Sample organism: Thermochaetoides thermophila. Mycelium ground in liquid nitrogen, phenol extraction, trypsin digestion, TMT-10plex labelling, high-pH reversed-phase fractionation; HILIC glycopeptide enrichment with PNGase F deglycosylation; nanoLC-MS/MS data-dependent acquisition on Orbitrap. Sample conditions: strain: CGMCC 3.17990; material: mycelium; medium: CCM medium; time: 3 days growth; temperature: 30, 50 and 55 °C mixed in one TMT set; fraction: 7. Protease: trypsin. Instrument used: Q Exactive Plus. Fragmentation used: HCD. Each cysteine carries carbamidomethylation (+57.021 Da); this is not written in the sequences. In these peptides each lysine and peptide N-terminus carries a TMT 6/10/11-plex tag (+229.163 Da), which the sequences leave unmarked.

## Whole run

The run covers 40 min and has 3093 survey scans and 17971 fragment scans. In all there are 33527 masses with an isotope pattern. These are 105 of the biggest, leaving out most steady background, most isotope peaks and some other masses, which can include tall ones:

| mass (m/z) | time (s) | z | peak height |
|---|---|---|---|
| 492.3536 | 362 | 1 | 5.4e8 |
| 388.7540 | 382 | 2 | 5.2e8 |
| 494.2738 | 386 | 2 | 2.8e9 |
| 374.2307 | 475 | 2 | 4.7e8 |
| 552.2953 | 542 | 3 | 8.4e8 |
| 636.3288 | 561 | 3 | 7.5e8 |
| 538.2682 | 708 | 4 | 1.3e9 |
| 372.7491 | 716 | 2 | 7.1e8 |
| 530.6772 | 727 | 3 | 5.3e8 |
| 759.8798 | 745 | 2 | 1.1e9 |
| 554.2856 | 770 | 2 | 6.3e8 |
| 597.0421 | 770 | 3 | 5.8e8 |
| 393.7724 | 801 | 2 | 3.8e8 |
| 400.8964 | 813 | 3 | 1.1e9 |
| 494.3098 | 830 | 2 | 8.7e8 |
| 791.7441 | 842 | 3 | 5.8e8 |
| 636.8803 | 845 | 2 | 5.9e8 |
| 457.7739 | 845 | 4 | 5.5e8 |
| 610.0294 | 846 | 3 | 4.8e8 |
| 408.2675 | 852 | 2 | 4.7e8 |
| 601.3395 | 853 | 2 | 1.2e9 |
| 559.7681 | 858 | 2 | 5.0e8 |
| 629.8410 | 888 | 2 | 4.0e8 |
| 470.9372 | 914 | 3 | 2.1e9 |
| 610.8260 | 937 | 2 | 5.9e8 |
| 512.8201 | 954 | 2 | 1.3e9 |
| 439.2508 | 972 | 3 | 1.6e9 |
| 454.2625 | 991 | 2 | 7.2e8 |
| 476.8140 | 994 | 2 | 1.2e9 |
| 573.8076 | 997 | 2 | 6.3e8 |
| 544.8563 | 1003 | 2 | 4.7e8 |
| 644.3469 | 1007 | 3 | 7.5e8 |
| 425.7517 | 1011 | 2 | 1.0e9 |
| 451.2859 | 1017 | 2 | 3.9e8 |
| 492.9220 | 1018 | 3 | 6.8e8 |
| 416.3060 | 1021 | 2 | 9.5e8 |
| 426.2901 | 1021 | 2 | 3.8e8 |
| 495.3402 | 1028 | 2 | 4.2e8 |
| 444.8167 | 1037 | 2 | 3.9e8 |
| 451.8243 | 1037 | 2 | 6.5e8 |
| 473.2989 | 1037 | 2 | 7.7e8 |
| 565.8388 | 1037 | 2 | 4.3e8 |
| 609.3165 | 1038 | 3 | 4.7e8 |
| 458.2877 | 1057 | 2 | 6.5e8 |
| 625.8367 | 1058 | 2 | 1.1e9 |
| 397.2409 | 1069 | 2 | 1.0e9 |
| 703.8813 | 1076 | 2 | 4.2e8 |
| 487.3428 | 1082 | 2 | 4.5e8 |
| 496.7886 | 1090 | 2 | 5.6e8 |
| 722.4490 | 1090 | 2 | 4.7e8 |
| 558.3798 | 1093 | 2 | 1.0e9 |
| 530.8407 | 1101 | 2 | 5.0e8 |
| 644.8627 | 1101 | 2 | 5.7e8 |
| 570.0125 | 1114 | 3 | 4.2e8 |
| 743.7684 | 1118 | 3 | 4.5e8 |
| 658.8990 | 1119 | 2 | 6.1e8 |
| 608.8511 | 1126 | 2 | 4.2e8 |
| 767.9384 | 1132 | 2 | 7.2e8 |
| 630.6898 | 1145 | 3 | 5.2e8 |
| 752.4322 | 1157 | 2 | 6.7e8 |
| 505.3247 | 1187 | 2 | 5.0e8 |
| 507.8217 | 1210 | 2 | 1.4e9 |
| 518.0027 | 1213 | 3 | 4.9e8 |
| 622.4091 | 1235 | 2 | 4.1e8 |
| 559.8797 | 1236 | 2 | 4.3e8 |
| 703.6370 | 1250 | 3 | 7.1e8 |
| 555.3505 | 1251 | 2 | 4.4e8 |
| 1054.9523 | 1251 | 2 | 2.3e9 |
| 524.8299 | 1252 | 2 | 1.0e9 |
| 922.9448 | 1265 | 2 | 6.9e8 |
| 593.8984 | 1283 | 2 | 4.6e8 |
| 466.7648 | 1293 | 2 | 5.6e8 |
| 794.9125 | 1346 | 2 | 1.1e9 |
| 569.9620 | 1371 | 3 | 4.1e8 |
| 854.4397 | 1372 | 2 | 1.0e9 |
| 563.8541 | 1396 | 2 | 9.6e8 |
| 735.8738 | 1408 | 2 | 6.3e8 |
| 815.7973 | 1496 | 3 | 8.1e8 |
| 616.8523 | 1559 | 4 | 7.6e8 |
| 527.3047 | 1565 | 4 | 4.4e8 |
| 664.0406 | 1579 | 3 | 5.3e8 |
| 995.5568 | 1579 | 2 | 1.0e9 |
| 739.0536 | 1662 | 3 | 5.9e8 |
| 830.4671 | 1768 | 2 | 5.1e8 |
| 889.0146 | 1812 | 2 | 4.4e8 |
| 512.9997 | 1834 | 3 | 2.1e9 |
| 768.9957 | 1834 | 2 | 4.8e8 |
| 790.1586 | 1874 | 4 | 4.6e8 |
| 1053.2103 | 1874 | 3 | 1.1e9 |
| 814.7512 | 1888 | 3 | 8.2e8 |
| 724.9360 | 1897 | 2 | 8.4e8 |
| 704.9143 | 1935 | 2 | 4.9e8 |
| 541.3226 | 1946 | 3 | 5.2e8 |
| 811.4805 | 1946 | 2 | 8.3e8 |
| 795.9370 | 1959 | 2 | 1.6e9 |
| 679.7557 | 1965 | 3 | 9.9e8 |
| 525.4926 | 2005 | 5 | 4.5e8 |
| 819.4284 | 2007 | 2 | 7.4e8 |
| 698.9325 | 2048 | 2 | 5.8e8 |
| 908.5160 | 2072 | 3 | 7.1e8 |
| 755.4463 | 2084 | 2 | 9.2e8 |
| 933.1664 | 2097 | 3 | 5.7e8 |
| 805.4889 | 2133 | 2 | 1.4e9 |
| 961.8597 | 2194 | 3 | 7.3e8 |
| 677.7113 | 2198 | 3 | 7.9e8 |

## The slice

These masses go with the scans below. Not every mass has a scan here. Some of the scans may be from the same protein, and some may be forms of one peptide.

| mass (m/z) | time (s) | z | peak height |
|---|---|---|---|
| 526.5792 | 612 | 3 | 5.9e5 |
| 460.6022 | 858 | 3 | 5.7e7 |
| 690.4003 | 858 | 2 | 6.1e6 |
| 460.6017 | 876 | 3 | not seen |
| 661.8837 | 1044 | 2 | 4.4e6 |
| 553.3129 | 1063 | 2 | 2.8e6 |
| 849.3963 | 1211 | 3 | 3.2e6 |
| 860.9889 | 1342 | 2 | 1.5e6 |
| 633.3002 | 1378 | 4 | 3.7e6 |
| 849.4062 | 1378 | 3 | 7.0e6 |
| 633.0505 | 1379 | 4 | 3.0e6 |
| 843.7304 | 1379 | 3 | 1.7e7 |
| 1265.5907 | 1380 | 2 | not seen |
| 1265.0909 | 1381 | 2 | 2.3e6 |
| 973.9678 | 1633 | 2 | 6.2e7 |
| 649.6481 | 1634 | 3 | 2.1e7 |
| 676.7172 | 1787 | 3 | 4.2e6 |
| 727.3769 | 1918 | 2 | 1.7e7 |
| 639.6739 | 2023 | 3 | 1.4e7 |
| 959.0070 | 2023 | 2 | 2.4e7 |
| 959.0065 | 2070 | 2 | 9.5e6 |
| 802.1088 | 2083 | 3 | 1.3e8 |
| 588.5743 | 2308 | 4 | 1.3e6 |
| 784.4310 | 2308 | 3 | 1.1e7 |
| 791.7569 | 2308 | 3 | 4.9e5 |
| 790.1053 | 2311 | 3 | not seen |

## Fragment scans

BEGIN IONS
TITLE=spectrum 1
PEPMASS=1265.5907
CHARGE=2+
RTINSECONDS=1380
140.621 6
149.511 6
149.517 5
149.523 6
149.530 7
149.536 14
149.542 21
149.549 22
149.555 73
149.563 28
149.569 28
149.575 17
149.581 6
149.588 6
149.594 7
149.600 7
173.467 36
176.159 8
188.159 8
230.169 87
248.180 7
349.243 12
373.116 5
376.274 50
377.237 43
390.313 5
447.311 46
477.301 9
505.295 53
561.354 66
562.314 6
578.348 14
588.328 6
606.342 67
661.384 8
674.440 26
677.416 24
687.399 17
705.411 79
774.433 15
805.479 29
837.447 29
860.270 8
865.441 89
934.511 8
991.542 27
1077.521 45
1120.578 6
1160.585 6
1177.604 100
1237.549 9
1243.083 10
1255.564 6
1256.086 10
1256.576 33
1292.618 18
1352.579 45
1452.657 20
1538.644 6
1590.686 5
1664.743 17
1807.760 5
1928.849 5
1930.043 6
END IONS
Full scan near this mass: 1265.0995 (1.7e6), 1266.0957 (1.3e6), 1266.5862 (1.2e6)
Assigned peaks: 230.17 -> tag ion, 349.24 -> a1, 373.12 -> internal CPD, 376.27 -> y1, 377.24 -> b1, 447.31 -> y2, 477.30 -> a2, 505.30 -> b2, 561.35 -> y3, 578.35 -> a3, 588.33 -> b3-H2O, 606.34 -> b3, 674.44 -> y4, 677.42 -> a4, 687.40 -> b4-H2O, 705.41 -> b4, 805.48 -> y5, 837.45 -> a5, 865.44 -> b5, 934.51 -> y6, 991.54 -> y7, 1077.52 -> b7, 1120.58 -> y8, 1160.59 -> y9-NH3, 1177.60 -> y9, 1237.55 -> b8, 1256.09 -> precursor-H2O++, 1256.58 -> precursor-NH3++, 1352.58 -> b9, 1452.66 -> y11, 1538.64 -> b11, 1664.74 -> y13
Proposed peptides:
1) FQTVCPDCN[Deamidated]GEGEMINAK isolated at M+1 (confidence 0.90)
Source protein: Mitochondrial protein import protein mas5-like protein (CTHT_0067190, G0SGQ5, Chaetomium thermophilum)

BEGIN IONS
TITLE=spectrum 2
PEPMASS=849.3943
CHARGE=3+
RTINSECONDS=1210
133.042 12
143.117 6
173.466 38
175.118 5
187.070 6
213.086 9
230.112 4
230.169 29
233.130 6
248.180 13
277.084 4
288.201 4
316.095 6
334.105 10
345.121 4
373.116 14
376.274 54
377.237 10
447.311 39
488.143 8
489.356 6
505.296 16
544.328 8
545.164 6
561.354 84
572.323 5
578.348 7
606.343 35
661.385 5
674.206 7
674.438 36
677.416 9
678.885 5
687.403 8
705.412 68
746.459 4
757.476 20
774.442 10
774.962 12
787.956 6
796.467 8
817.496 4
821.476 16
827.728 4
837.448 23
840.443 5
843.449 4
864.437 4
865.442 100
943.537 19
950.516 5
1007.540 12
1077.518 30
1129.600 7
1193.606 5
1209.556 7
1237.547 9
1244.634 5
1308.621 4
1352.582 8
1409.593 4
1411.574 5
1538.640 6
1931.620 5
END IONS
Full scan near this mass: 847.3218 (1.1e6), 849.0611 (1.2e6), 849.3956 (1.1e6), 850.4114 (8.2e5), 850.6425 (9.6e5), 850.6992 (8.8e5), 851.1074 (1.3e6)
Assigned peaks: 133.04 -> imm(C(cam)), 187.07 -> internal GE, 213.09 -> internal PD, 230.11 -> internal QT, 230.17 -> tag ion, 277.08 -> internal EM[Oxidation], 316.10 -> internal GEM[Oxidation]-H2O, 334.11 -> internal GEM[Oxidation], 373.12 -> internal CPD, 376.27 -> y1, 377.24 -> b1, 447.31 -> y2, 488.14 -> internal PDCN[Deamidated], 505.30 -> b2, 544.33 -> y3-NH3, 545.16 -> internal PDCN[Deamidated]G, 561.35 -> y3, 578.35 -> a3, 606.34 -> b3, 674.21 -> internal PDCN[Deamidated]GE, 674.44 -> y4, 677.42 -> a4, 687.40 -> b4-H2O, 705.41 -> b4, 757.48 -> y5-CH4SO, 821.48 -> y5, 827.73 -> precursor-CH4SO+++, 837.45 -> a5, 865.44 -> b5, 943.54 -> y7-CH4SO, 950.52 -> y6, 1007.54 -> y7, 1077.52 -> b7, 1129.60 -> y9-CH4SO, 1193.61 -> y9, 1209.56 -> a8, 1237.55 -> b8, 1244.63 -> y10-CH4SO, 1308.62 -> y10, 1352.58 -> b9, 1409.59 -> b10, 1538.64 -> b11
Proposed peptides:
1) FQTVCPDCN[Deamidated]GEGEM[Oxidation]INAK isolated at M+1 (confidence 0.90)
Source protein: Mitochondrial protein import protein mas5-like protein (CTHT_0067190, G0SGQ5, Chaetomium thermophilum)

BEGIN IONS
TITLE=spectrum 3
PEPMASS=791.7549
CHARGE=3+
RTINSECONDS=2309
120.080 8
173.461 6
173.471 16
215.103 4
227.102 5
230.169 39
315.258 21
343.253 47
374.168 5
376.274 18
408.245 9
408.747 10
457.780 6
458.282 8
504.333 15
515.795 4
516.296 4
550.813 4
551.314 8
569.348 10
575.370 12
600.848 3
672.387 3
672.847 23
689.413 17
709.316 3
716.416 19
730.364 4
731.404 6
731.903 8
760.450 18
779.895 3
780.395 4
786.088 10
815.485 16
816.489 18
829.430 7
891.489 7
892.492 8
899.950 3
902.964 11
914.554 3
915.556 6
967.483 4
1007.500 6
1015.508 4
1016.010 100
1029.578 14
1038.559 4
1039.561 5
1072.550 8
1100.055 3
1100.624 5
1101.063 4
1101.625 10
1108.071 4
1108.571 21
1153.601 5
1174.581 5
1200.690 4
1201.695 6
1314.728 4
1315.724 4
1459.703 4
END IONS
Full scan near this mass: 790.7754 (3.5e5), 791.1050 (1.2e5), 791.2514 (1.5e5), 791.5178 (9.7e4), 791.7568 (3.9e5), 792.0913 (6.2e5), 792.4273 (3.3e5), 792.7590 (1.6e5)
Assigned peaks: no assignments
Proposed peptides: not identified

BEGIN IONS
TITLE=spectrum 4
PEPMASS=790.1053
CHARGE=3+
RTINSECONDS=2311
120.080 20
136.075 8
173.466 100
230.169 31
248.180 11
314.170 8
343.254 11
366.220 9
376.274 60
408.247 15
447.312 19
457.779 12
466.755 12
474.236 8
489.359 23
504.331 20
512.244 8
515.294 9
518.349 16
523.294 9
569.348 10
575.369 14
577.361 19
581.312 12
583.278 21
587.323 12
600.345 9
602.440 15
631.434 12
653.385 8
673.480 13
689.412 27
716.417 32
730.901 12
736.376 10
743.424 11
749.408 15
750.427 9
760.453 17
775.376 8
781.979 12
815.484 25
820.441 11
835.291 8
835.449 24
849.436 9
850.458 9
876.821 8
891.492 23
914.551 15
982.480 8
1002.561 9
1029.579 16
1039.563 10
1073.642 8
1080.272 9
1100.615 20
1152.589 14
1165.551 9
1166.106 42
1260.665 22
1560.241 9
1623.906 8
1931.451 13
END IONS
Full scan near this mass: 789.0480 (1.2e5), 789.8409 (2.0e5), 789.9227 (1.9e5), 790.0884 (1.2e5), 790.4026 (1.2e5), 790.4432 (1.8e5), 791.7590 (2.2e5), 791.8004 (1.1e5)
Assigned peaks: 120.08 -> imm(F), 230.17 -> tag ion, 314.17 -> internal VVD, 343.25 -> b1, 376.27 -> y1, 504.33 -> y2, 569.35 -> b3, 575.37 -> y3, 689.41 -> y4, 716.42 -> b4, 743.42 -> y5-NH3, 760.45 -> y5, 815.48 -> b5, 914.55 -> b6, 1029.58 -> b7, 1100.62 -> b8
Proposed peptides:
1) LPEFVVDAVNFM[Oxidation]ANAQK isolated at M+1 (confidence 0.90)
Source protein: Adenylosuccinate synthetase (CTHT_0026290, G0S6I0, Chaetomium thermophilum)

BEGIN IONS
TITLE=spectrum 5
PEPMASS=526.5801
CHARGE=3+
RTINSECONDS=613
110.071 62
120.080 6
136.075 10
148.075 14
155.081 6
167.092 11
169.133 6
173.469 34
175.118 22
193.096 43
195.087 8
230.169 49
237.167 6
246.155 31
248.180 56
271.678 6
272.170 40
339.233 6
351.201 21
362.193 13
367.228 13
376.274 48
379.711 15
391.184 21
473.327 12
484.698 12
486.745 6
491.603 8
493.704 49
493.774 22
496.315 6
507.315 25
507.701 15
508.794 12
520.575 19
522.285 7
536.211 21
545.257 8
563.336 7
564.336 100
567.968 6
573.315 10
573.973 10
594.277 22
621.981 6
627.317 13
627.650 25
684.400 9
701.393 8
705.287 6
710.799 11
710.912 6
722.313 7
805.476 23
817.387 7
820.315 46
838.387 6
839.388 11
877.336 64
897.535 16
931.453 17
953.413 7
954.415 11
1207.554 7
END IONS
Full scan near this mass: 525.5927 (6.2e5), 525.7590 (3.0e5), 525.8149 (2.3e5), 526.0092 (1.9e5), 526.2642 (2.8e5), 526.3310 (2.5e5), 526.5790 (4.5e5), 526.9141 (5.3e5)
Assigned peaks: 110.07 -> imm(H), 230.17 -> tag ion, 351.20 -> y4++, 376.27 -> y1, 379.71 -> y5++, 507.32 -> y2, 520.58 -> precursor-NH3+++, 564.34 -> y3, 594.28 -> y9++, 701.39 -> y4
Proposed peptides:
1) CPGCDGHGMK isolated at M+1 (confidence 0.90)
Source protein: Mitochondrial protein import protein mas5-like protein (CTHT_0067190, G0SGQ5, Chaetomium thermophilum)

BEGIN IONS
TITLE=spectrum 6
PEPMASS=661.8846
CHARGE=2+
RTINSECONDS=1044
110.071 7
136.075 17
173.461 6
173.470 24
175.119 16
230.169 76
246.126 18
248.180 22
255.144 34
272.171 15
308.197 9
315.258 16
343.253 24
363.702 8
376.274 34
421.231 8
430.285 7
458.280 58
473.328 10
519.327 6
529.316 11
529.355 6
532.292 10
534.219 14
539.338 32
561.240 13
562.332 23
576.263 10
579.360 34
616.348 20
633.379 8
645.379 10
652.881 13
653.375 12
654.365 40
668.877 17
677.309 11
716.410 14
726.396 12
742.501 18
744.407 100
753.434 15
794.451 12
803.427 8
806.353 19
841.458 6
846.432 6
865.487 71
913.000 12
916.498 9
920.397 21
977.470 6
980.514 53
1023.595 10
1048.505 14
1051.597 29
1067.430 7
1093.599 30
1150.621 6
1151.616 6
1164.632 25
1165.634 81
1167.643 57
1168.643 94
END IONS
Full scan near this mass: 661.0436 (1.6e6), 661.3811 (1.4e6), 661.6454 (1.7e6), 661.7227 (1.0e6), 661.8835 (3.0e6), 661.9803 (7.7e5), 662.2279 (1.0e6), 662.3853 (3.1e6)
Assigned peaks: 175.12 -> y1, 230.17 -> tag ion, 255.14 -> y2-NH3, 272.17 -> y2, 308.20 -> internal PPL, 315.26 -> a1, 343.25 -> b1, 430.29 -> a2, 458.28 -> b2, 529.32 -> b3, 562.33 -> y5-NH3, 579.36 -> y5, 616.35 -> b4, 652.88 -> precursor-H2O++, 653.38 -> precursor-NH3++, 716.41 -> a5, 726.40 -> b5-H2O, 744.41 -> b5, 794.45 -> y7, 841.46 -> b6, 865.49 -> y8, 980.51 -> y9, 1023.60 -> a8, 1051.60 -> b8
Proposed peptides:
1) LN[Deamidated]ASQPPLPR (confidence 0.99)
Source protein: non-specific serine/threonine protein kinase (CTHT_0045140, G0S9A6, Chaetomium thermophilum)

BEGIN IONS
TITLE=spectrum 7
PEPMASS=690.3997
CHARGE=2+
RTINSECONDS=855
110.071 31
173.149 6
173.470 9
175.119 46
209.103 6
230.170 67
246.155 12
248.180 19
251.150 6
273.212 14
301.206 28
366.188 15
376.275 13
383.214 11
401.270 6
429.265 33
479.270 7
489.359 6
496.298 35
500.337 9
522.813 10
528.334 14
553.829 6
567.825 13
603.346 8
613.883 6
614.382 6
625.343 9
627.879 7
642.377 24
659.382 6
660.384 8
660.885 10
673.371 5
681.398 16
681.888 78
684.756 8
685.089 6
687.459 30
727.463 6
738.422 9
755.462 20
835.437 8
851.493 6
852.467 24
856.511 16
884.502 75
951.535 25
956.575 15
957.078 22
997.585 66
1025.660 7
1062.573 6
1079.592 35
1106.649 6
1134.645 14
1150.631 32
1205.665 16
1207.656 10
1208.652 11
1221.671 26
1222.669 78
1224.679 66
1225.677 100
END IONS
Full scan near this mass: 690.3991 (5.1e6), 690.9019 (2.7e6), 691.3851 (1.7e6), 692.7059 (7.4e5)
Assigned peaks: 110.07 -> imm(H), 175.12 -> y1, 209.10 -> internal HA, 230.17 -> tag ion, 246.16 -> y2, 251.15 -> internal LH, 273.21 -> a1, 301.21 -> b1, 366.19 -> y3-NH3, 383.21 -> y3, 401.27 -> a2, 429.27 -> b2, 479.27 -> y4-NH3, 496.30 -> y4, 500.34 -> a3, 528.33 -> b3, 567.83 -> b8++, 603.35 -> b9++, 614.38 -> a4, 625.34 -> y5, 642.38 -> b4, 681.40 -> precursor-H2O++, 681.89 -> precursor-NH3++, 727.46 -> a5, 738.42 -> y6, 755.46 -> b5, 835.44 -> y7-NH3, 852.47 -> y7, 856.51 -> a6, 884.50 -> b6, 951.54 -> y8, 997.59 -> b7, 1062.57 -> y9-NH3, 1079.59 -> y9, 1106.65 -> a8, 1134.65 -> b8
Proposed peptides:
1) AQVNLELHAR (confidence 0.99)
Source protein: Adenylosuccinate synthetase (CTHT_0026290, G0S6I0, Chaetomium thermophilum)

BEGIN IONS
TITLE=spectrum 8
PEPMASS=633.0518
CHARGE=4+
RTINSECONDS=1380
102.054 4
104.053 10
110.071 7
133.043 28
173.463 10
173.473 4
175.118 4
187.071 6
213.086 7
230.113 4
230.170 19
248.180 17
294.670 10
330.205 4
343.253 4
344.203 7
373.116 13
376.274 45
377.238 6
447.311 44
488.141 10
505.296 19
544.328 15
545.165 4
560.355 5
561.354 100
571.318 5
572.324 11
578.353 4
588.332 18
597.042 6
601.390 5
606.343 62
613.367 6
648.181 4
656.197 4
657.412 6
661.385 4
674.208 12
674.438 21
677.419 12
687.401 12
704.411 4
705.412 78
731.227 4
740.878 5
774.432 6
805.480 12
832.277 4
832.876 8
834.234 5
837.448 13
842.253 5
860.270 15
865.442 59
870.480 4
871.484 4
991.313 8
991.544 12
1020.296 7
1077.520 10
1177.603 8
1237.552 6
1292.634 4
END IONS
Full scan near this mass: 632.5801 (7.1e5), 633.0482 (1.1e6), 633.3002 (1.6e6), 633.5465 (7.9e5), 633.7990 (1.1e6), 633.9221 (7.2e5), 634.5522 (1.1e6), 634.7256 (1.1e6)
Assigned peaks: 102.05 -> imm(E), 104.05 -> imm(M), 133.04 -> imm(C(cam)), 187.07 -> internal GE, 213.09 -> internal PD, 230.11 -> internal QT, 230.17 -> tag ion, 373.12 -> internal CPD, 376.27 -> y1, 377.24 -> b1, 447.31 -> y2, 488.14 -> internal PDCN[Deamidated], 505.30 -> b2, 544.33 -> y3-NH3, 545.17 -> internal PDCN[Deamidated]G, 561.35 -> y3, 578.35 -> a3, 588.33 -> b3-H2O, 606.34 -> b3, 657.41 -> y4-NH3, 674.21 -> internal PDCN[Deamidated]GE, 674.44 -> y4, 677.42 -> a4, 687.40 -> b4-H2O, 705.41 -> b4, 805.48 -> y5, 832.88 -> y13++, 837.45 -> a5, 865.44 -> b5, 991.54 -> y7, 1077.52 -> b7, 1177.60 -> y9, 1237.55 -> b8, 1292.63 -> y10
Proposed peptides:
1) FQTVCPDCN[Deamidated]GEGEMINAK (confidence 0.95)
Source protein: Mitochondrial protein import protein mas5-like protein (CTHT_0067190, G0SGQ5, Chaetomium thermophilum)

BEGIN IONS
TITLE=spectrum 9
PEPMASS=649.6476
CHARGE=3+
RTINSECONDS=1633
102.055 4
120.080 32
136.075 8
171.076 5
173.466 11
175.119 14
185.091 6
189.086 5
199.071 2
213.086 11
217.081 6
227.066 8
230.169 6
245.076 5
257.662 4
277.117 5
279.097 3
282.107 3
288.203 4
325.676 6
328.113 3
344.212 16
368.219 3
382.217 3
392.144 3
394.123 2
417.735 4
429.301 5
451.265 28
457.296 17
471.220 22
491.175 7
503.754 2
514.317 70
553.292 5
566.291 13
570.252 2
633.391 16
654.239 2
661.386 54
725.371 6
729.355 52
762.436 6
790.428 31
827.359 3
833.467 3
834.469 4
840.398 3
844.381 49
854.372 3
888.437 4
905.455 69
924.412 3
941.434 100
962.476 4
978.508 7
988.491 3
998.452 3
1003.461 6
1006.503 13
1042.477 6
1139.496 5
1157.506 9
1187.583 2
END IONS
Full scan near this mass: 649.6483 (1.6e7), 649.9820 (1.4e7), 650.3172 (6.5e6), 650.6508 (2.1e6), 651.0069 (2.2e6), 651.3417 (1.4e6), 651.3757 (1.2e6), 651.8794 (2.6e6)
Assigned peaks: 102.06 -> imm(E), 120.08 -> imm(F), 136.08 -> imm(Y), 175.12 -> y1, 185.09 -> internal PD-CO, 189.09 -> internal DT-CO, 199.07 -> internal DT-H2O, 213.09 -> internal PD, 217.08 -> internal DT, 227.07 -> internal ED-H2O, 230.17 -> tag ion, 245.08 -> internal ED, 277.12 -> internal FE, 279.10 -> internal DY, 288.20 -> y2, 344.21 -> b1, 392.14 -> internal FED, 394.12 -> internal DYD, 429.30 -> a2, 451.27 -> y3, 457.30 -> b2, 471.22 -> y7++, 491.18 -> internal PDYD, 514.32 -> b3, 566.29 -> y4, 570.25 -> y9-H2O++, 633.39 -> a4, 654.24 -> internal PDYDY, 661.39 -> b4, 729.36 -> y5, 762.44 -> a5, 790.43 -> b5, 827.36 -> y6-NH3, 844.38 -> y6, 905.46 -> b6, 924.41 -> y7-NH3, 941.43 -> y7, 978.51 -> a7, 988.49 -> b7-H2O, 1006.50 -> b7, 1042.48 -> y8, 1139.50 -> y9-H2O, 1157.51 -> y9
Proposed peptides:
1) NLGFEDTPDYDYLR (confidence 0.99)
Source protein: non-specific serine/threonine protein kinase (CTHT_0045140, G0S9A6, Chaetomium thermophilum)

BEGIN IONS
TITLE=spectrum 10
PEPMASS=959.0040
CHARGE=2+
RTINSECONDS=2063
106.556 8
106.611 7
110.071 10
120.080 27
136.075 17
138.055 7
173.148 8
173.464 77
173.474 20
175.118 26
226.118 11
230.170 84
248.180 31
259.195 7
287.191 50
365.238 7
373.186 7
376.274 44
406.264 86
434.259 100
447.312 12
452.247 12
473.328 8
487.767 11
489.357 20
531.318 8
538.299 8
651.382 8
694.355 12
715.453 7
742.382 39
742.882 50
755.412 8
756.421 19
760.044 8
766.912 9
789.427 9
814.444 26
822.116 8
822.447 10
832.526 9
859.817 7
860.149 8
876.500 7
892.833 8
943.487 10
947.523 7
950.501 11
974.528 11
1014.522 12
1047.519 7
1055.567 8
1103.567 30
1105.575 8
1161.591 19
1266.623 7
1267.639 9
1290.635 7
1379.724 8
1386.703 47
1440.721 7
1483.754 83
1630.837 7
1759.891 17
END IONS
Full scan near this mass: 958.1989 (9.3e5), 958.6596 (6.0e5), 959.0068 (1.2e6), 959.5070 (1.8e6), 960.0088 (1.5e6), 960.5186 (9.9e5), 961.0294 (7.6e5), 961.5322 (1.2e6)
Assigned peaks: 120.08 -> imm(F), 136.08 -> imm(Y), 175.12 -> y1, 226.12 -> internal PQ, 230.17 -> tag ion, 259.20 -> a1, 287.19 -> b1, 373.19 -> internal PQF, 406.26 -> a2, 434.26 -> b2, 538.30 -> y4, 651.38 -> y5, 742.38 -> y12++, 742.88 -> y12++ 13C, 756.42 -> b5, 814.44 -> y6, 943.49 -> y7, 950.50 -> precursor-NH3++, 974.53 -> b7, 1014.52 -> y8, 1103.57 -> b8, 1161.59 -> y9, 1266.62 -> b9, 1379.72 -> b10, 1386.70 -> y11, 1483.75 -> y12, 1630.84 -> y13
Proposed peptides:
1) GFPPQFAEYLTYVR (confidence 0.99)
Source protein: non-specific serine/threonine protein kinase (CTHT_0045140, G0S9A6, Chaetomium thermophilum)

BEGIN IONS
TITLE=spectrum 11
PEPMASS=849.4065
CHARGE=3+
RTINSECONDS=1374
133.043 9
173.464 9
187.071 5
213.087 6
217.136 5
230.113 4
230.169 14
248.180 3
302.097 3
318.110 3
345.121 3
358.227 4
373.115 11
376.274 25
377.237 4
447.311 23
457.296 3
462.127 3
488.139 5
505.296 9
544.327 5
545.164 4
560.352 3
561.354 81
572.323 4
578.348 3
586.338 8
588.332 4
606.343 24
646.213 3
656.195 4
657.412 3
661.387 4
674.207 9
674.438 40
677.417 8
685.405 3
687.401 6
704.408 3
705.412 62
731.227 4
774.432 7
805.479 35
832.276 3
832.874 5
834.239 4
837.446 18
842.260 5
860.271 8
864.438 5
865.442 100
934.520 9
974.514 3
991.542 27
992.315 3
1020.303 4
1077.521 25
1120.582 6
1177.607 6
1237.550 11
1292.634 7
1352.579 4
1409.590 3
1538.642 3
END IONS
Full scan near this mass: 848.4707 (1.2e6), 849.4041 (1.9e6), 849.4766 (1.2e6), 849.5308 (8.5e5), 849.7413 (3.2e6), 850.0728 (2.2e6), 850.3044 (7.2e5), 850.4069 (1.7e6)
Assigned peaks: 133.04 -> imm(C(cam)), 187.07 -> internal GE, 230.11 -> internal QT, 230.17 -> tag ion, 318.11 -> internal GEM, 376.27 -> y1, 377.24 -> b1, 447.31 -> y2, 505.30 -> b2, 544.33 -> y3-NH3, 561.35 -> y3, 578.35 -> a3, 588.33 -> b3-H2O, 606.34 -> b3, 657.41 -> y4-NH3, 674.44 -> y4, 677.42 -> a4, 687.40 -> b4-H2O, 705.41 -> b4, 805.48 -> y5, 837.45 -> a5, 865.44 -> b5, 934.52 -> y6, 974.51 -> y7-NH3, 991.54 -> y7, 1120.58 -> y8, 1177.61 -> y9
Proposed peptides:
1) FQTVCP[Oxidation]DCNGEGEMINAK isolated at M+2 (confidence 0.95)
Source protein: Mitochondrial protein import protein mas5-like protein (CTHT_0067190, G0SGQ5, Chaetomium thermophilum)

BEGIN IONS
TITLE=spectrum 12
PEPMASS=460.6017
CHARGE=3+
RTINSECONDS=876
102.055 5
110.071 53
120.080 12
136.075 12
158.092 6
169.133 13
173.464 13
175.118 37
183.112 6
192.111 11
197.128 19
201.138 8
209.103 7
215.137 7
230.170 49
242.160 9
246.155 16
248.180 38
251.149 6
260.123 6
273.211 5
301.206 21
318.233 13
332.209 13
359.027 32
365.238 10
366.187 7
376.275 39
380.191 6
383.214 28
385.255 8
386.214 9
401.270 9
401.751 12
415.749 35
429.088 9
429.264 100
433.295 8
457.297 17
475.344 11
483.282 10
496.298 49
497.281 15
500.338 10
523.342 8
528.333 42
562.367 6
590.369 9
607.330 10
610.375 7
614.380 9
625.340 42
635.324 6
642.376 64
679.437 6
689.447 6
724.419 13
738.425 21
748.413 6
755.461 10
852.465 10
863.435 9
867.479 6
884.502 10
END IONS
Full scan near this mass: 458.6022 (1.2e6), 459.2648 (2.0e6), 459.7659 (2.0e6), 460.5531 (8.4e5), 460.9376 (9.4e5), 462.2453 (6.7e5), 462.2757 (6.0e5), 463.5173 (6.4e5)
The same neutral mass as scan 7, in a different charge state and at about the same time. Shared peaks include that scan's b6, y1, y2, y3, y4, y5, y6 and y7.
Assigned peaks: 102.06 -> imm(E), 110.07 -> imm(H), 158.09 -> y1-NH3, 175.12 -> y1, 192.11 -> y3++, 209.10 -> internal HA, 230.17 -> tag ion, 246.16 -> y2, 251.15 -> internal LH, 273.21 -> a1, 301.21 -> b1, 366.19 -> y3-NH3, 380.19 -> internal ELH, 383.21 -> y3, 401.27 -> a2, 429.26 -> b2, 496.30 -> y4, 500.34 -> a3, 528.33 -> b3, 607.33 -> y5-H2O, 614.38 -> a4, 625.34 -> y5, 642.38 -> b4, 738.43 -> y6, 755.46 -> b5, 852.47 -> y7, 867.48 -> b6-NH3, 884.50 -> b6
Proposed peptides:
1) AQVNLELHAR (confidence 0.99)
Source protein: Adenylosuccinate synthetase (CTHT_0026290, G0S6I0, Chaetomium thermophilum)

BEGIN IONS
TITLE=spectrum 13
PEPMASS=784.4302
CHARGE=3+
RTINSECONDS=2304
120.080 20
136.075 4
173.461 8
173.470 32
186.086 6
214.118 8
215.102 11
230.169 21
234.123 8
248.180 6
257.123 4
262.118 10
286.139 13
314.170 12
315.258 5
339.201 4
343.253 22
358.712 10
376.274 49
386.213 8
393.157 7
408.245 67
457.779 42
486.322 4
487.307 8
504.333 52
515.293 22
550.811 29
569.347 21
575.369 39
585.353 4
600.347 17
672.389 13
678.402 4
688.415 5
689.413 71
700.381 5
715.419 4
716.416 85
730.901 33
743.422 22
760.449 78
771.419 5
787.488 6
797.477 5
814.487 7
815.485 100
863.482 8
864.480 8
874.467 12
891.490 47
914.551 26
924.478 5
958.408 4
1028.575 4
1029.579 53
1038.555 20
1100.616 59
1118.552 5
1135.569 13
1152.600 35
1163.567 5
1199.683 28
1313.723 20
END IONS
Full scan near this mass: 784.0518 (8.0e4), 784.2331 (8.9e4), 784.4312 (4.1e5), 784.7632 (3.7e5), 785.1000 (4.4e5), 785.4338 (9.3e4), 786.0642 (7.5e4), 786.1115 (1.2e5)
Assigned peaks: 120.08 -> imm(F), 186.09 -> internal AN, 214.12 -> internal VN, 215.10 -> internal VD, 230.17 -> tag ion, 234.12 -> internal NF-CO, 257.12 -> internal ANA, 262.12 -> internal NF, 286.14 -> internal VDA, 314.17 -> internal VVD, 315.26 -> a1, 343.25 -> b1, 376.27 -> y1, 393.16 -> internal NFM, 486.32 -> y2-H2O, 487.31 -> y2-NH3, 504.33 -> y2, 569.35 -> b3, 575.37 -> y3, 672.39 -> y4-NH3, 689.41 -> y4, 716.42 -> b4, 743.42 -> y5-NH3, 760.45 -> y5, 787.49 -> a5, 797.48 -> b5-H2O, 815.49 -> b5, 874.47 -> y6-NH3, 891.49 -> y6, 914.55 -> b6, 1029.58 -> b7, 1038.56 -> y7, 1100.62 -> b8, 1135.57 -> y8-NH3, 1152.60 -> y8, 1199.68 -> b9, 1313.72 -> b10
Proposed peptides:
1) LPEFVVDAVNFMANAQK (confidence 0.99)
Source protein: Adenylosuccinate synthetase (CTHT_0026290, G0S6I0, Chaetomium thermophilum)

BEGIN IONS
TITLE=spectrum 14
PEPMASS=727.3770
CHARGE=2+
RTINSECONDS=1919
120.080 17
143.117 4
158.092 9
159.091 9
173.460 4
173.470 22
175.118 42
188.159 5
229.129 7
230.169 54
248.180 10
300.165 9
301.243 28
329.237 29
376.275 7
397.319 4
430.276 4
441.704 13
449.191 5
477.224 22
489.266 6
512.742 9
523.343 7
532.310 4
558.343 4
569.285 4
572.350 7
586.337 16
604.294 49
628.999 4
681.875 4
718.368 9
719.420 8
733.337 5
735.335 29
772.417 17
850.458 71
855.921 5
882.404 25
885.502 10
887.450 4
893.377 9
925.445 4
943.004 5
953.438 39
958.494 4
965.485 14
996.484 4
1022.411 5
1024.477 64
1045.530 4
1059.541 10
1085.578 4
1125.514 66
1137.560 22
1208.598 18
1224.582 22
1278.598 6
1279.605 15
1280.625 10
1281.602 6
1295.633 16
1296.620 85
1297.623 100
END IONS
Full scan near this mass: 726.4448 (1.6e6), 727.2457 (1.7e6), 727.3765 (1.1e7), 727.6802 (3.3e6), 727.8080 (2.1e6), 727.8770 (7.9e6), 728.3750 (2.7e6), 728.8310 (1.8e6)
Assigned peaks: 120.08 -> imm(F), 158.09 -> y1-NH3, 175.12 -> y1, 229.13 -> y2-NH3, 230.17 -> tag ion, 300.17 -> y3-NH3, 301.24 -> a1, 329.24 -> b1, 430.28 -> y4, 489.27 -> b2, 572.35 -> y6, 604.29 -> b3, 718.37 -> precursor-H2O++, 719.42 -> y7, 735.34 -> b4, 850.46 -> y8, 882.40 -> b5, 925.45 -> a6, 953.44 -> b6, 965.49 -> y9, 996.48 -> a7, 1024.48 -> b7, 1125.51 -> y10, 1137.56 -> b8, 1208.60 -> b9
Proposed peptides:
1) VCDMFAALAAR (confidence 0.99)
Source protein: tripeptidyl-peptidase II (CTHT_0032140, G0S4Y8, Chaetomium thermophilum)

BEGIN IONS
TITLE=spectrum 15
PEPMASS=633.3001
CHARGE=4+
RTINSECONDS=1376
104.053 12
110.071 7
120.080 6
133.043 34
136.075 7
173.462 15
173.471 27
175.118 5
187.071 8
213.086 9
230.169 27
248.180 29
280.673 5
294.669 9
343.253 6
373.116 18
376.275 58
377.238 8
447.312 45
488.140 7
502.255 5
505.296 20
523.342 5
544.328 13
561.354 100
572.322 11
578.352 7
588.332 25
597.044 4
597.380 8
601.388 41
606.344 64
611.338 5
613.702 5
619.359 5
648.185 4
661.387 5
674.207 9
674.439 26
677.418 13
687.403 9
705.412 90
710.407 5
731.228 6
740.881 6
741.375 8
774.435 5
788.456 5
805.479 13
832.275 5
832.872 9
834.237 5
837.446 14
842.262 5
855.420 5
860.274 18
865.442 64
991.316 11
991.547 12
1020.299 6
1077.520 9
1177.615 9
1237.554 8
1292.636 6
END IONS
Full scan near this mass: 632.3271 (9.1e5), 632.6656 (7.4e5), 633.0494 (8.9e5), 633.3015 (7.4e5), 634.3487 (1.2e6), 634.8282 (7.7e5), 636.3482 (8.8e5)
Assigned peaks: 104.05 -> imm(M), 120.08 -> imm(F), 133.04 -> imm(C(cam)), 187.07 -> internal GE, 213.09 -> internal PD, 230.17 -> tag ion, 373.12 -> internal CPD, 376.28 -> y1, 377.24 -> b1, 447.31 -> y2, 488.14 -> internal PDCN[Deamidated], 505.30 -> b2, 544.33 -> y3-NH3, 561.35 -> y3, 578.35 -> a3, 588.33 -> b3-H2O, 606.34 -> b3, 674.21 -> internal PDCN[Deamidated]GE, 674.44 -> y4, 677.42 -> a4, 687.40 -> b4-H2O, 705.41 -> b4, 788.46 -> y5-NH3, 805.48 -> y5, 832.87 -> y13++, 837.45 -> a5, 865.44 -> b5, 991.55 -> y7, 1077.52 -> b7, 1177.62 -> y9, 1237.55 -> b8, 1292.64 -> y10
Proposed peptides:
1) FQTVCPDCN[Deamidated]GEGEMINAK isolated at M+1 (confidence 0.90)
Source protein: Mitochondrial protein import protein mas5-like protein (CTHT_0067190, G0SGQ5, Chaetomium thermophilum)

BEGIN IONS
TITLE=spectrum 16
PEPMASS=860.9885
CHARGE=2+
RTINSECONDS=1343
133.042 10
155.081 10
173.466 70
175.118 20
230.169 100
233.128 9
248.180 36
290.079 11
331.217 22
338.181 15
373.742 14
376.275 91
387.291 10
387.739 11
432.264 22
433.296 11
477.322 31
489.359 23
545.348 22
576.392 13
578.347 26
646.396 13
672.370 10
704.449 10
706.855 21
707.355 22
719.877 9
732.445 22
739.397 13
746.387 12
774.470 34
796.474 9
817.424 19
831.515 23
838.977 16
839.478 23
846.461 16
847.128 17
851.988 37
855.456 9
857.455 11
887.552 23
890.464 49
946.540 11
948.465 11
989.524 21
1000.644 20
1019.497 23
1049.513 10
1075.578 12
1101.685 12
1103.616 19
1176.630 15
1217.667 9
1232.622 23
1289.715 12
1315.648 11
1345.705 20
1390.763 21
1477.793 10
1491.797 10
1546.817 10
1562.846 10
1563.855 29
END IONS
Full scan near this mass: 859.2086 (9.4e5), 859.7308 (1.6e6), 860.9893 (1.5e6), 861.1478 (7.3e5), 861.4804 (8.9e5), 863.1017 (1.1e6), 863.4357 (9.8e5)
Assigned peaks: 230.17 -> tag ion, 331.22 -> b1, 376.28 -> y1, 432.26 -> b2, 489.36 -> y2, 545.35 -> b3, 646.40 -> b4, 732.45 -> y4, 831.52 -> y5, 851.99 -> precursor-H2O++, 890.46 -> b6, 946.54 -> y6, 989.52 -> b7, 1075.58 -> y7, 1176.63 -> y8, 1232.62 -> b9, 1289.72 -> y9, 1345.71 -> b10, 1390.76 -> y10
Proposed peptides:
1) TTLTEDVNEIK (confidence 0.99)
Source protein: DNA repair and telomere maintenance protein NBS1 (NBS1, G0SAV1, Chaetomium thermophilum)

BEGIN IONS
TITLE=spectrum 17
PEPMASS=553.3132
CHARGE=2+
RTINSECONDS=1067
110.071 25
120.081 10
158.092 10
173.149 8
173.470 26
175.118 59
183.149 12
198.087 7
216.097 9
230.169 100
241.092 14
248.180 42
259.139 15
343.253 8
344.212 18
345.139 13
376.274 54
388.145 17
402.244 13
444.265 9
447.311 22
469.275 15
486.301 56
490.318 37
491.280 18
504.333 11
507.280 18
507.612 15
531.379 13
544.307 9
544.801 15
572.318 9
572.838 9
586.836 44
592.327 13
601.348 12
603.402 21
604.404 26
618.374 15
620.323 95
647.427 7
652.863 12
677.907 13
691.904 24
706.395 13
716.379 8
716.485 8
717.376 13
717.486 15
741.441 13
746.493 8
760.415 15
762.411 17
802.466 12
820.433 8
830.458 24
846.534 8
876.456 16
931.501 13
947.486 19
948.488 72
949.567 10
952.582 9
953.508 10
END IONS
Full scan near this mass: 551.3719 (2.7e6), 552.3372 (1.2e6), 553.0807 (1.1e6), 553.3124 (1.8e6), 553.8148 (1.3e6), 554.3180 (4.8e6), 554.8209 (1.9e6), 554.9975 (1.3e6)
Assigned peaks: 120.08 -> imm(F), 158.09 -> y1-NH3, 175.12 -> y1, 230.17 -> tag ion, 259.14 -> y2-NH3, 344.21 -> b1, 469.28 -> y4-NH3, 486.30 -> y4, 491.28 -> b2, 544.31 -> precursor-H2O++, 544.80 -> precursor-NH3++, 592.33 -> a3, 620.32 -> b3, 717.38 -> b4, 762.41 -> y6, 802.47 -> a5, 830.46 -> b5, 931.50 -> b6
Proposed peptides:
1) NFEPLTR (confidence 0.99)
Source protein: AB hydrolase-1 domain-containing protein (CTHT_0038030, G0S895, Chaetomium thermophilum)

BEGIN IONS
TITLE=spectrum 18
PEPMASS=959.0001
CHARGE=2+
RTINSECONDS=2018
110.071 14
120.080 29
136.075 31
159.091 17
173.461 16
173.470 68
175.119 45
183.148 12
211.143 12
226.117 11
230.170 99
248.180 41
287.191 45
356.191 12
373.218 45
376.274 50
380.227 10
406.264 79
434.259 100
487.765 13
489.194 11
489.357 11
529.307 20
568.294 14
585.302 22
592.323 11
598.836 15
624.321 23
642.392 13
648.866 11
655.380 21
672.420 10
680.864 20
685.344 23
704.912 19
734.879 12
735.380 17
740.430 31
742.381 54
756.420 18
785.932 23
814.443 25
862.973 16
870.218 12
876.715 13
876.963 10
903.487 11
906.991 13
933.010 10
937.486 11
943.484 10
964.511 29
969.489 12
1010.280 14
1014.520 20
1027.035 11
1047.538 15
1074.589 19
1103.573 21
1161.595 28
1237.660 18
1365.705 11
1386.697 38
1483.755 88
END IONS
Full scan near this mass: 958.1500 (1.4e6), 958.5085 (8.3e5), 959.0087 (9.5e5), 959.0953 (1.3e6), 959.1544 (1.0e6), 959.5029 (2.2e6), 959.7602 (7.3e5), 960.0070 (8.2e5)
Same precursor as scan 10. The peaks in common include that scan's y1, y6, y7, y8, y9, y11, y12 and y12++.
Assigned peaks: 120.08 -> imm(F), 136.08 -> imm(Y), 175.12 -> y1, 226.12 -> internal PQ, 230.17 -> tag ion, 287.19 -> b1, 406.26 -> a2, 434.26 -> b2, 685.34 -> y11-NH3++, 742.38 -> y12++, 756.42 -> b5, 814.44 -> y6, 903.49 -> b6, 943.48 -> y7, 1014.52 -> y8, 1103.57 -> b8, 1161.60 -> y9, 1386.70 -> y11, 1483.76 -> y12
Proposed peptides:
1) GFPPQFAEYLTYVR (confidence 0.90)
Source protein: non-specific serine/threonine protein kinase (CTHT_0045140, G0S9A6, Chaetomium thermophilum)

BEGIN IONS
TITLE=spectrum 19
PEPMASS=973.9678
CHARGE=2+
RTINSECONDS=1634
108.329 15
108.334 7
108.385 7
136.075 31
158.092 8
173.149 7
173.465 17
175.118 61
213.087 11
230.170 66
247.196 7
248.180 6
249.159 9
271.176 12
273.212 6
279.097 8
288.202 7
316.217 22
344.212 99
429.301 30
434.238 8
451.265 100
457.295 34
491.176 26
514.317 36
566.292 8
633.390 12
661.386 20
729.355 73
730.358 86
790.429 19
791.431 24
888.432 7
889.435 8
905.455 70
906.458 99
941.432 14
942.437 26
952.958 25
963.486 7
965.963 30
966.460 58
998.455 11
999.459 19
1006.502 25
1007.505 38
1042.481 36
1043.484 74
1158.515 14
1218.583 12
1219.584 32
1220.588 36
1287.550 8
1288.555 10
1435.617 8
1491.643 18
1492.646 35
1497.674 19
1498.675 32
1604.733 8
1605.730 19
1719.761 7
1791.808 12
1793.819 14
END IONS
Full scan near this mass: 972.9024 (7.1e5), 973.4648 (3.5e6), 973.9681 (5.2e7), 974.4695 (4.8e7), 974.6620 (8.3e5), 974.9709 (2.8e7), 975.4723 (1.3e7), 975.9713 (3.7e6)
Same neutral mass as scan 9, in a different charge state and at about the same time. Recurring here: scan 9's b7, y1, y2, y3, y4, y5, y7 and y8.
Assigned peaks: 136.08 -> imm(Y), 158.09 -> y1-NH3, 175.12 -> y1, 213.09 -> internal PD, 230.17 -> tag ion, 271.18 -> y2-NH3, 279.10 -> internal DY, 288.20 -> y2, 316.22 -> a1, 344.21 -> b1, 429.30 -> a2, 434.24 -> y3-NH3, 451.27 -> y3, 457.30 -> b2, 491.18 -> internal PDYD, 514.32 -> b3, 566.29 -> y4, 633.39 -> a4, 661.39 -> b4, 729.36 -> y5, 790.43 -> b5, 888.43 -> b6-NH3, 905.46 -> b6, 941.43 -> y7, 1006.50 -> b7, 1042.48 -> y8, 1218.58 -> b9
Proposed peptides:
1) NLGFEDTPDYDYLR (confidence 0.99)
Source protein: non-specific serine/threonine protein kinase (CTHT_0045140, G0S9A6, Chaetomium thermophilum)

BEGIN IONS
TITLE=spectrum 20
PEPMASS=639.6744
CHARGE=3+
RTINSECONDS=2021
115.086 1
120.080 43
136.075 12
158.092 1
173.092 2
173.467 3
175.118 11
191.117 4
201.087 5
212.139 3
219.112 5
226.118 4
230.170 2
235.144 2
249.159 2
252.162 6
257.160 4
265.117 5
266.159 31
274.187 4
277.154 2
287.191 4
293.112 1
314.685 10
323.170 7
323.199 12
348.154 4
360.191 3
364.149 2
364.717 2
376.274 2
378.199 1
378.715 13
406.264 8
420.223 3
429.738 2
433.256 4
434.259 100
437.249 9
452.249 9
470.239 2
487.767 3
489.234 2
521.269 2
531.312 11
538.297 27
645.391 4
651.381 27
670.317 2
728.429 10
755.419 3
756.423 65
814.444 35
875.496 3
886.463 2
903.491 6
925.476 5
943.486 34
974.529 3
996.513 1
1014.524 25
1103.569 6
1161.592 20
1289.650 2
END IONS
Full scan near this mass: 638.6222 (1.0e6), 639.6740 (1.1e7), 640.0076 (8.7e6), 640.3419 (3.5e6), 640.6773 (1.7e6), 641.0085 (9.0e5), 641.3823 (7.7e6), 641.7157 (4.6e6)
Same neutral mass as scan 10, at another charge. Recurring here: that scan's b8, y1, y4, y5, y6, y7, y8 and y9.
Assigned peaks: 120.08 -> imm(F), 136.08 -> imm(Y), 158.09 -> y1-NH3, 173.09 -> internal AE-CO, 175.12 -> y1, 191.12 -> internal FA-CO, 201.09 -> internal AE, 219.11 -> internal FA, 226.12 -> internal PQ, 230.17 -> tag ion, 249.16 -> internal YL-CO, 257.16 -> y2-NH3, 265.12 -> internal TY, 274.19 -> y2, 277.15 -> internal YL, 287.19 -> b1, 293.11 -> internal EY, 323.17 -> internal PPQ, 348.15 -> internal FAE, 360.19 -> internal YLT-H2O, 364.15 -> internal AEY, 378.20 -> internal YLT, 406.26 -> a2, 420.22 -> y3-NH3, 434.26 -> b2, 437.25 -> y3, 470.24 -> internal FPPQ, 521.27 -> y4-NH3, 531.31 -> b3, 538.30 -> y4, 651.38 -> y5, 670.32 -> internal PPQFAE, 728.43 -> a5, 756.42 -> b5, 814.44 -> y6, 875.50 -> a6, 886.46 -> b6-NH3, 903.49 -> b6, 925.48 -> y7-H2O, 943.49 -> y7, 974.53 -> b7, 996.51 -> y8-H2O, 1014.52 -> y8, 1103.57 -> b8, 1161.59 -> y9, 1289.65 -> y10
Proposed peptides:
1) GFPPQFAEYLTYVR (confidence 0.99)
Source protein: non-specific serine/threonine protein kinase (CTHT_0045140, G0S9A6, Chaetomium thermophilum)

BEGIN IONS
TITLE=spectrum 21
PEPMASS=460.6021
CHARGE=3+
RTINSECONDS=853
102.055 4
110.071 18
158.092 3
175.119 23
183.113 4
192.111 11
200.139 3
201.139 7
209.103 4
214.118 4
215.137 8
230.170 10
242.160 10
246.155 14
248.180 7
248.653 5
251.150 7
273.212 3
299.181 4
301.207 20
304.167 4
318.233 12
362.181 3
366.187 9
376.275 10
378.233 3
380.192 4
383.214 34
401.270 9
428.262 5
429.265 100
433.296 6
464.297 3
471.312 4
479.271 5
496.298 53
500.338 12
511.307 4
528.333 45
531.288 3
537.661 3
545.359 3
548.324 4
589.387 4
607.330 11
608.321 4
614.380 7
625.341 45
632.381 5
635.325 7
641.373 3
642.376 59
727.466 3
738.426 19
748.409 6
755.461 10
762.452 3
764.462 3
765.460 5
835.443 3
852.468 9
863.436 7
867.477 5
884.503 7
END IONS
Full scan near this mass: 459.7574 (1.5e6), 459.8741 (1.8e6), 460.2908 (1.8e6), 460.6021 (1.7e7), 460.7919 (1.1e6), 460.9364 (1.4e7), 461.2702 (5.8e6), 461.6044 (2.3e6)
The same neutral mass as scan 7, at another charge and at about the same time. Shared peaks include that scan's b6, y1, y2, y3, y4, y5, y6 and y7.
Assigned peaks: 102.06 -> imm(E), 110.07 -> imm(H), 158.09 -> y1-NH3, 175.12 -> y1, 192.11 -> y3++, 209.10 -> internal HA, 214.12 -> internal VN, 230.17 -> tag ion, 246.16 -> y2, 248.65 -> y4++, 251.15 -> internal LH, 273.21 -> a1, 301.21 -> b1, 304.17 -> y5-H2O++, 362.18 -> internal ELH-H2O, 366.19 -> y3-NH3, 380.19 -> internal ELH, 383.21 -> y3, 401.27 -> a2, 429.27 -> b2, 479.27 -> y4-NH3, 496.30 -> y4, 500.34 -> a3, 511.31 -> b3-NH3, 528.33 -> b3, 607.33 -> y5-H2O, 614.38 -> a4, 625.34 -> y5, 642.38 -> b4, 727.47 -> a5, 738.43 -> y6, 755.46 -> b5, 835.44 -> y7-NH3, 852.47 -> y7, 867.48 -> b6-NH3, 884.50 -> b6
Proposed peptides:
1) AQVNLELHAR (confidence 0.99)
Source protein: Adenylosuccinate synthetase (CTHT_0026290, G0S6I0, Chaetomium thermophilum)

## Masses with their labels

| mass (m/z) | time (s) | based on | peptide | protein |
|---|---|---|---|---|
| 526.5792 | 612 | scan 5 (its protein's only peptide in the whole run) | CPGCDGHGMK isolated at M+1 | Mitochondrial protein import protein mas5-like protein (G0SGQ5) (rests on one peptide) |
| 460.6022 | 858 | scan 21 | AQVNLELHAR | Adenylosuccinate synthetase (G0S6I0) |
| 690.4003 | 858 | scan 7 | AQVNLELHAR | Adenylosuccinate synthetase (G0S6I0) |
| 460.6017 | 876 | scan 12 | AQVNLELHAR | Adenylosuccinate synthetase (G0S6I0) |
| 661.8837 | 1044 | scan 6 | LN[Deamidated]ASQPPLPR | non-specific serine/threonine protein kinase (G0S9A6) |
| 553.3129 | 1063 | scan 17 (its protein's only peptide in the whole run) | NFEPLTR | AB hydrolase-1 domain-containing protein (G0S895) (rests on one peptide) |
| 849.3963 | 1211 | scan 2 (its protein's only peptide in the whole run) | FQTVCPDCN[Deamidated]GEGEM[Oxidation]INAK isolated at M+1 | Mitochondrial protein import protein mas5-like protein (G0SGQ5) (rests on one peptide) |
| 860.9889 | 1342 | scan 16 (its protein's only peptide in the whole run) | TTLTEDVNEIK | NBS1 (rests on one peptide) |
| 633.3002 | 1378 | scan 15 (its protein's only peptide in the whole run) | FQTVCPDCN[Deamidated]GEGEMINAK isolated at M+1 | Mitochondrial protein import protein mas5-like protein (G0SGQ5) (rests on one peptide) |
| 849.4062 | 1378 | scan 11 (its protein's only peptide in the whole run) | FQTVCP[Oxidation]DCNGEGEMINAK isolated at M+2 | Mitochondrial protein import protein mas5-like protein (G0SGQ5) (rests on one peptide) |
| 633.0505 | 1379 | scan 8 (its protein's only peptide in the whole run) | FQTVCPDCN[Deamidated]GEGEMINAK | Mitochondrial protein import protein mas5-like protein (G0SGQ5) (rests on one peptide) |
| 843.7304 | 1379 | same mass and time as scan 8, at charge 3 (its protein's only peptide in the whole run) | FQTVCPDCN[Deamidated]GEGEMINAK | Mitochondrial protein import protein mas5-like protein (G0SGQ5) (rests on one peptide) |
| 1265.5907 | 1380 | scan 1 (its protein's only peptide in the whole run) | FQTVCPDCN[Deamidated]GEGEMINAK isolated at M+1 | Mitochondrial protein import protein mas5-like protein (G0SGQ5) (rests on one peptide) |
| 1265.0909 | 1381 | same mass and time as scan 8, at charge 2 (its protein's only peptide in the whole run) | FQTVCPDCN[Deamidated]GEGEMINAK | Mitochondrial protein import protein mas5-like protein (G0SGQ5) (rests on one peptide) |
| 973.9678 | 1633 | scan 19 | NLGFEDTPDYDYLR | non-specific serine/threonine protein kinase (G0S9A6) |
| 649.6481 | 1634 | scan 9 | NLGFEDTPDYDYLR | non-specific serine/threonine protein kinase (G0S9A6) |
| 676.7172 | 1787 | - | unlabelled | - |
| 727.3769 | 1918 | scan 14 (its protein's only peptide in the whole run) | VCDMFAALAAR | tripeptidyl-peptidase II (G0S4Y8) (rests on one peptide) |
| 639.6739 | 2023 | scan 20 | GFPPQFAEYLTYVR | non-specific serine/threonine protein kinase (G0S9A6) |
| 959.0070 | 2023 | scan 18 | GFPPQFAEYLTYVR | non-specific serine/threonine protein kinase (G0S9A6) |
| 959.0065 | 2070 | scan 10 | GFPPQFAEYLTYVR | non-specific serine/threonine protein kinase (G0S9A6) |
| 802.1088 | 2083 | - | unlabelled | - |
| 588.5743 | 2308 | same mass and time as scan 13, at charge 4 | LPEFVVDAVNFMANAQK | Adenylosuccinate synthetase (G0S6I0) |
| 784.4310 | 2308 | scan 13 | LPEFVVDAVNFMANAQK | Adenylosuccinate synthetase (G0S6I0) |
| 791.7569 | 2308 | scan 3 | unlabelled | - |
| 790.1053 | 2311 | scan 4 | LPEFVVDAVNFM[Oxidation]ANAQK isolated at M+1 | Adenylosuccinate synthetase (G0S6I0) |

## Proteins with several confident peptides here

- Scans 1, 2, 5, 8, 11 and 15: 2 peptides of Mitochondrial protein import protein mas5-like protein (CTHT_0067190, G0SGQ5, Chaetomium thermophilum). These scans cover residues 167-176 and 189-206 of its 415 residues.
- Scans 4, 7, 12, 13 and 21: 2 peptides of Adenylosuccinate synthetase (CTHT_0026290, G0S6I0, Chaetomium thermophilum). These scans cover residues 103-112 and 194-210 of its 423 residues.
- Scans 6, 9, 10, 18, 19 and 20: 3 peptides of non-specific serine/threonine protein kinase (CTHT_0045140, G0S9A6, Chaetomium thermophilum). These scans cover residues 235-262 and 336-345 of its 444 residues.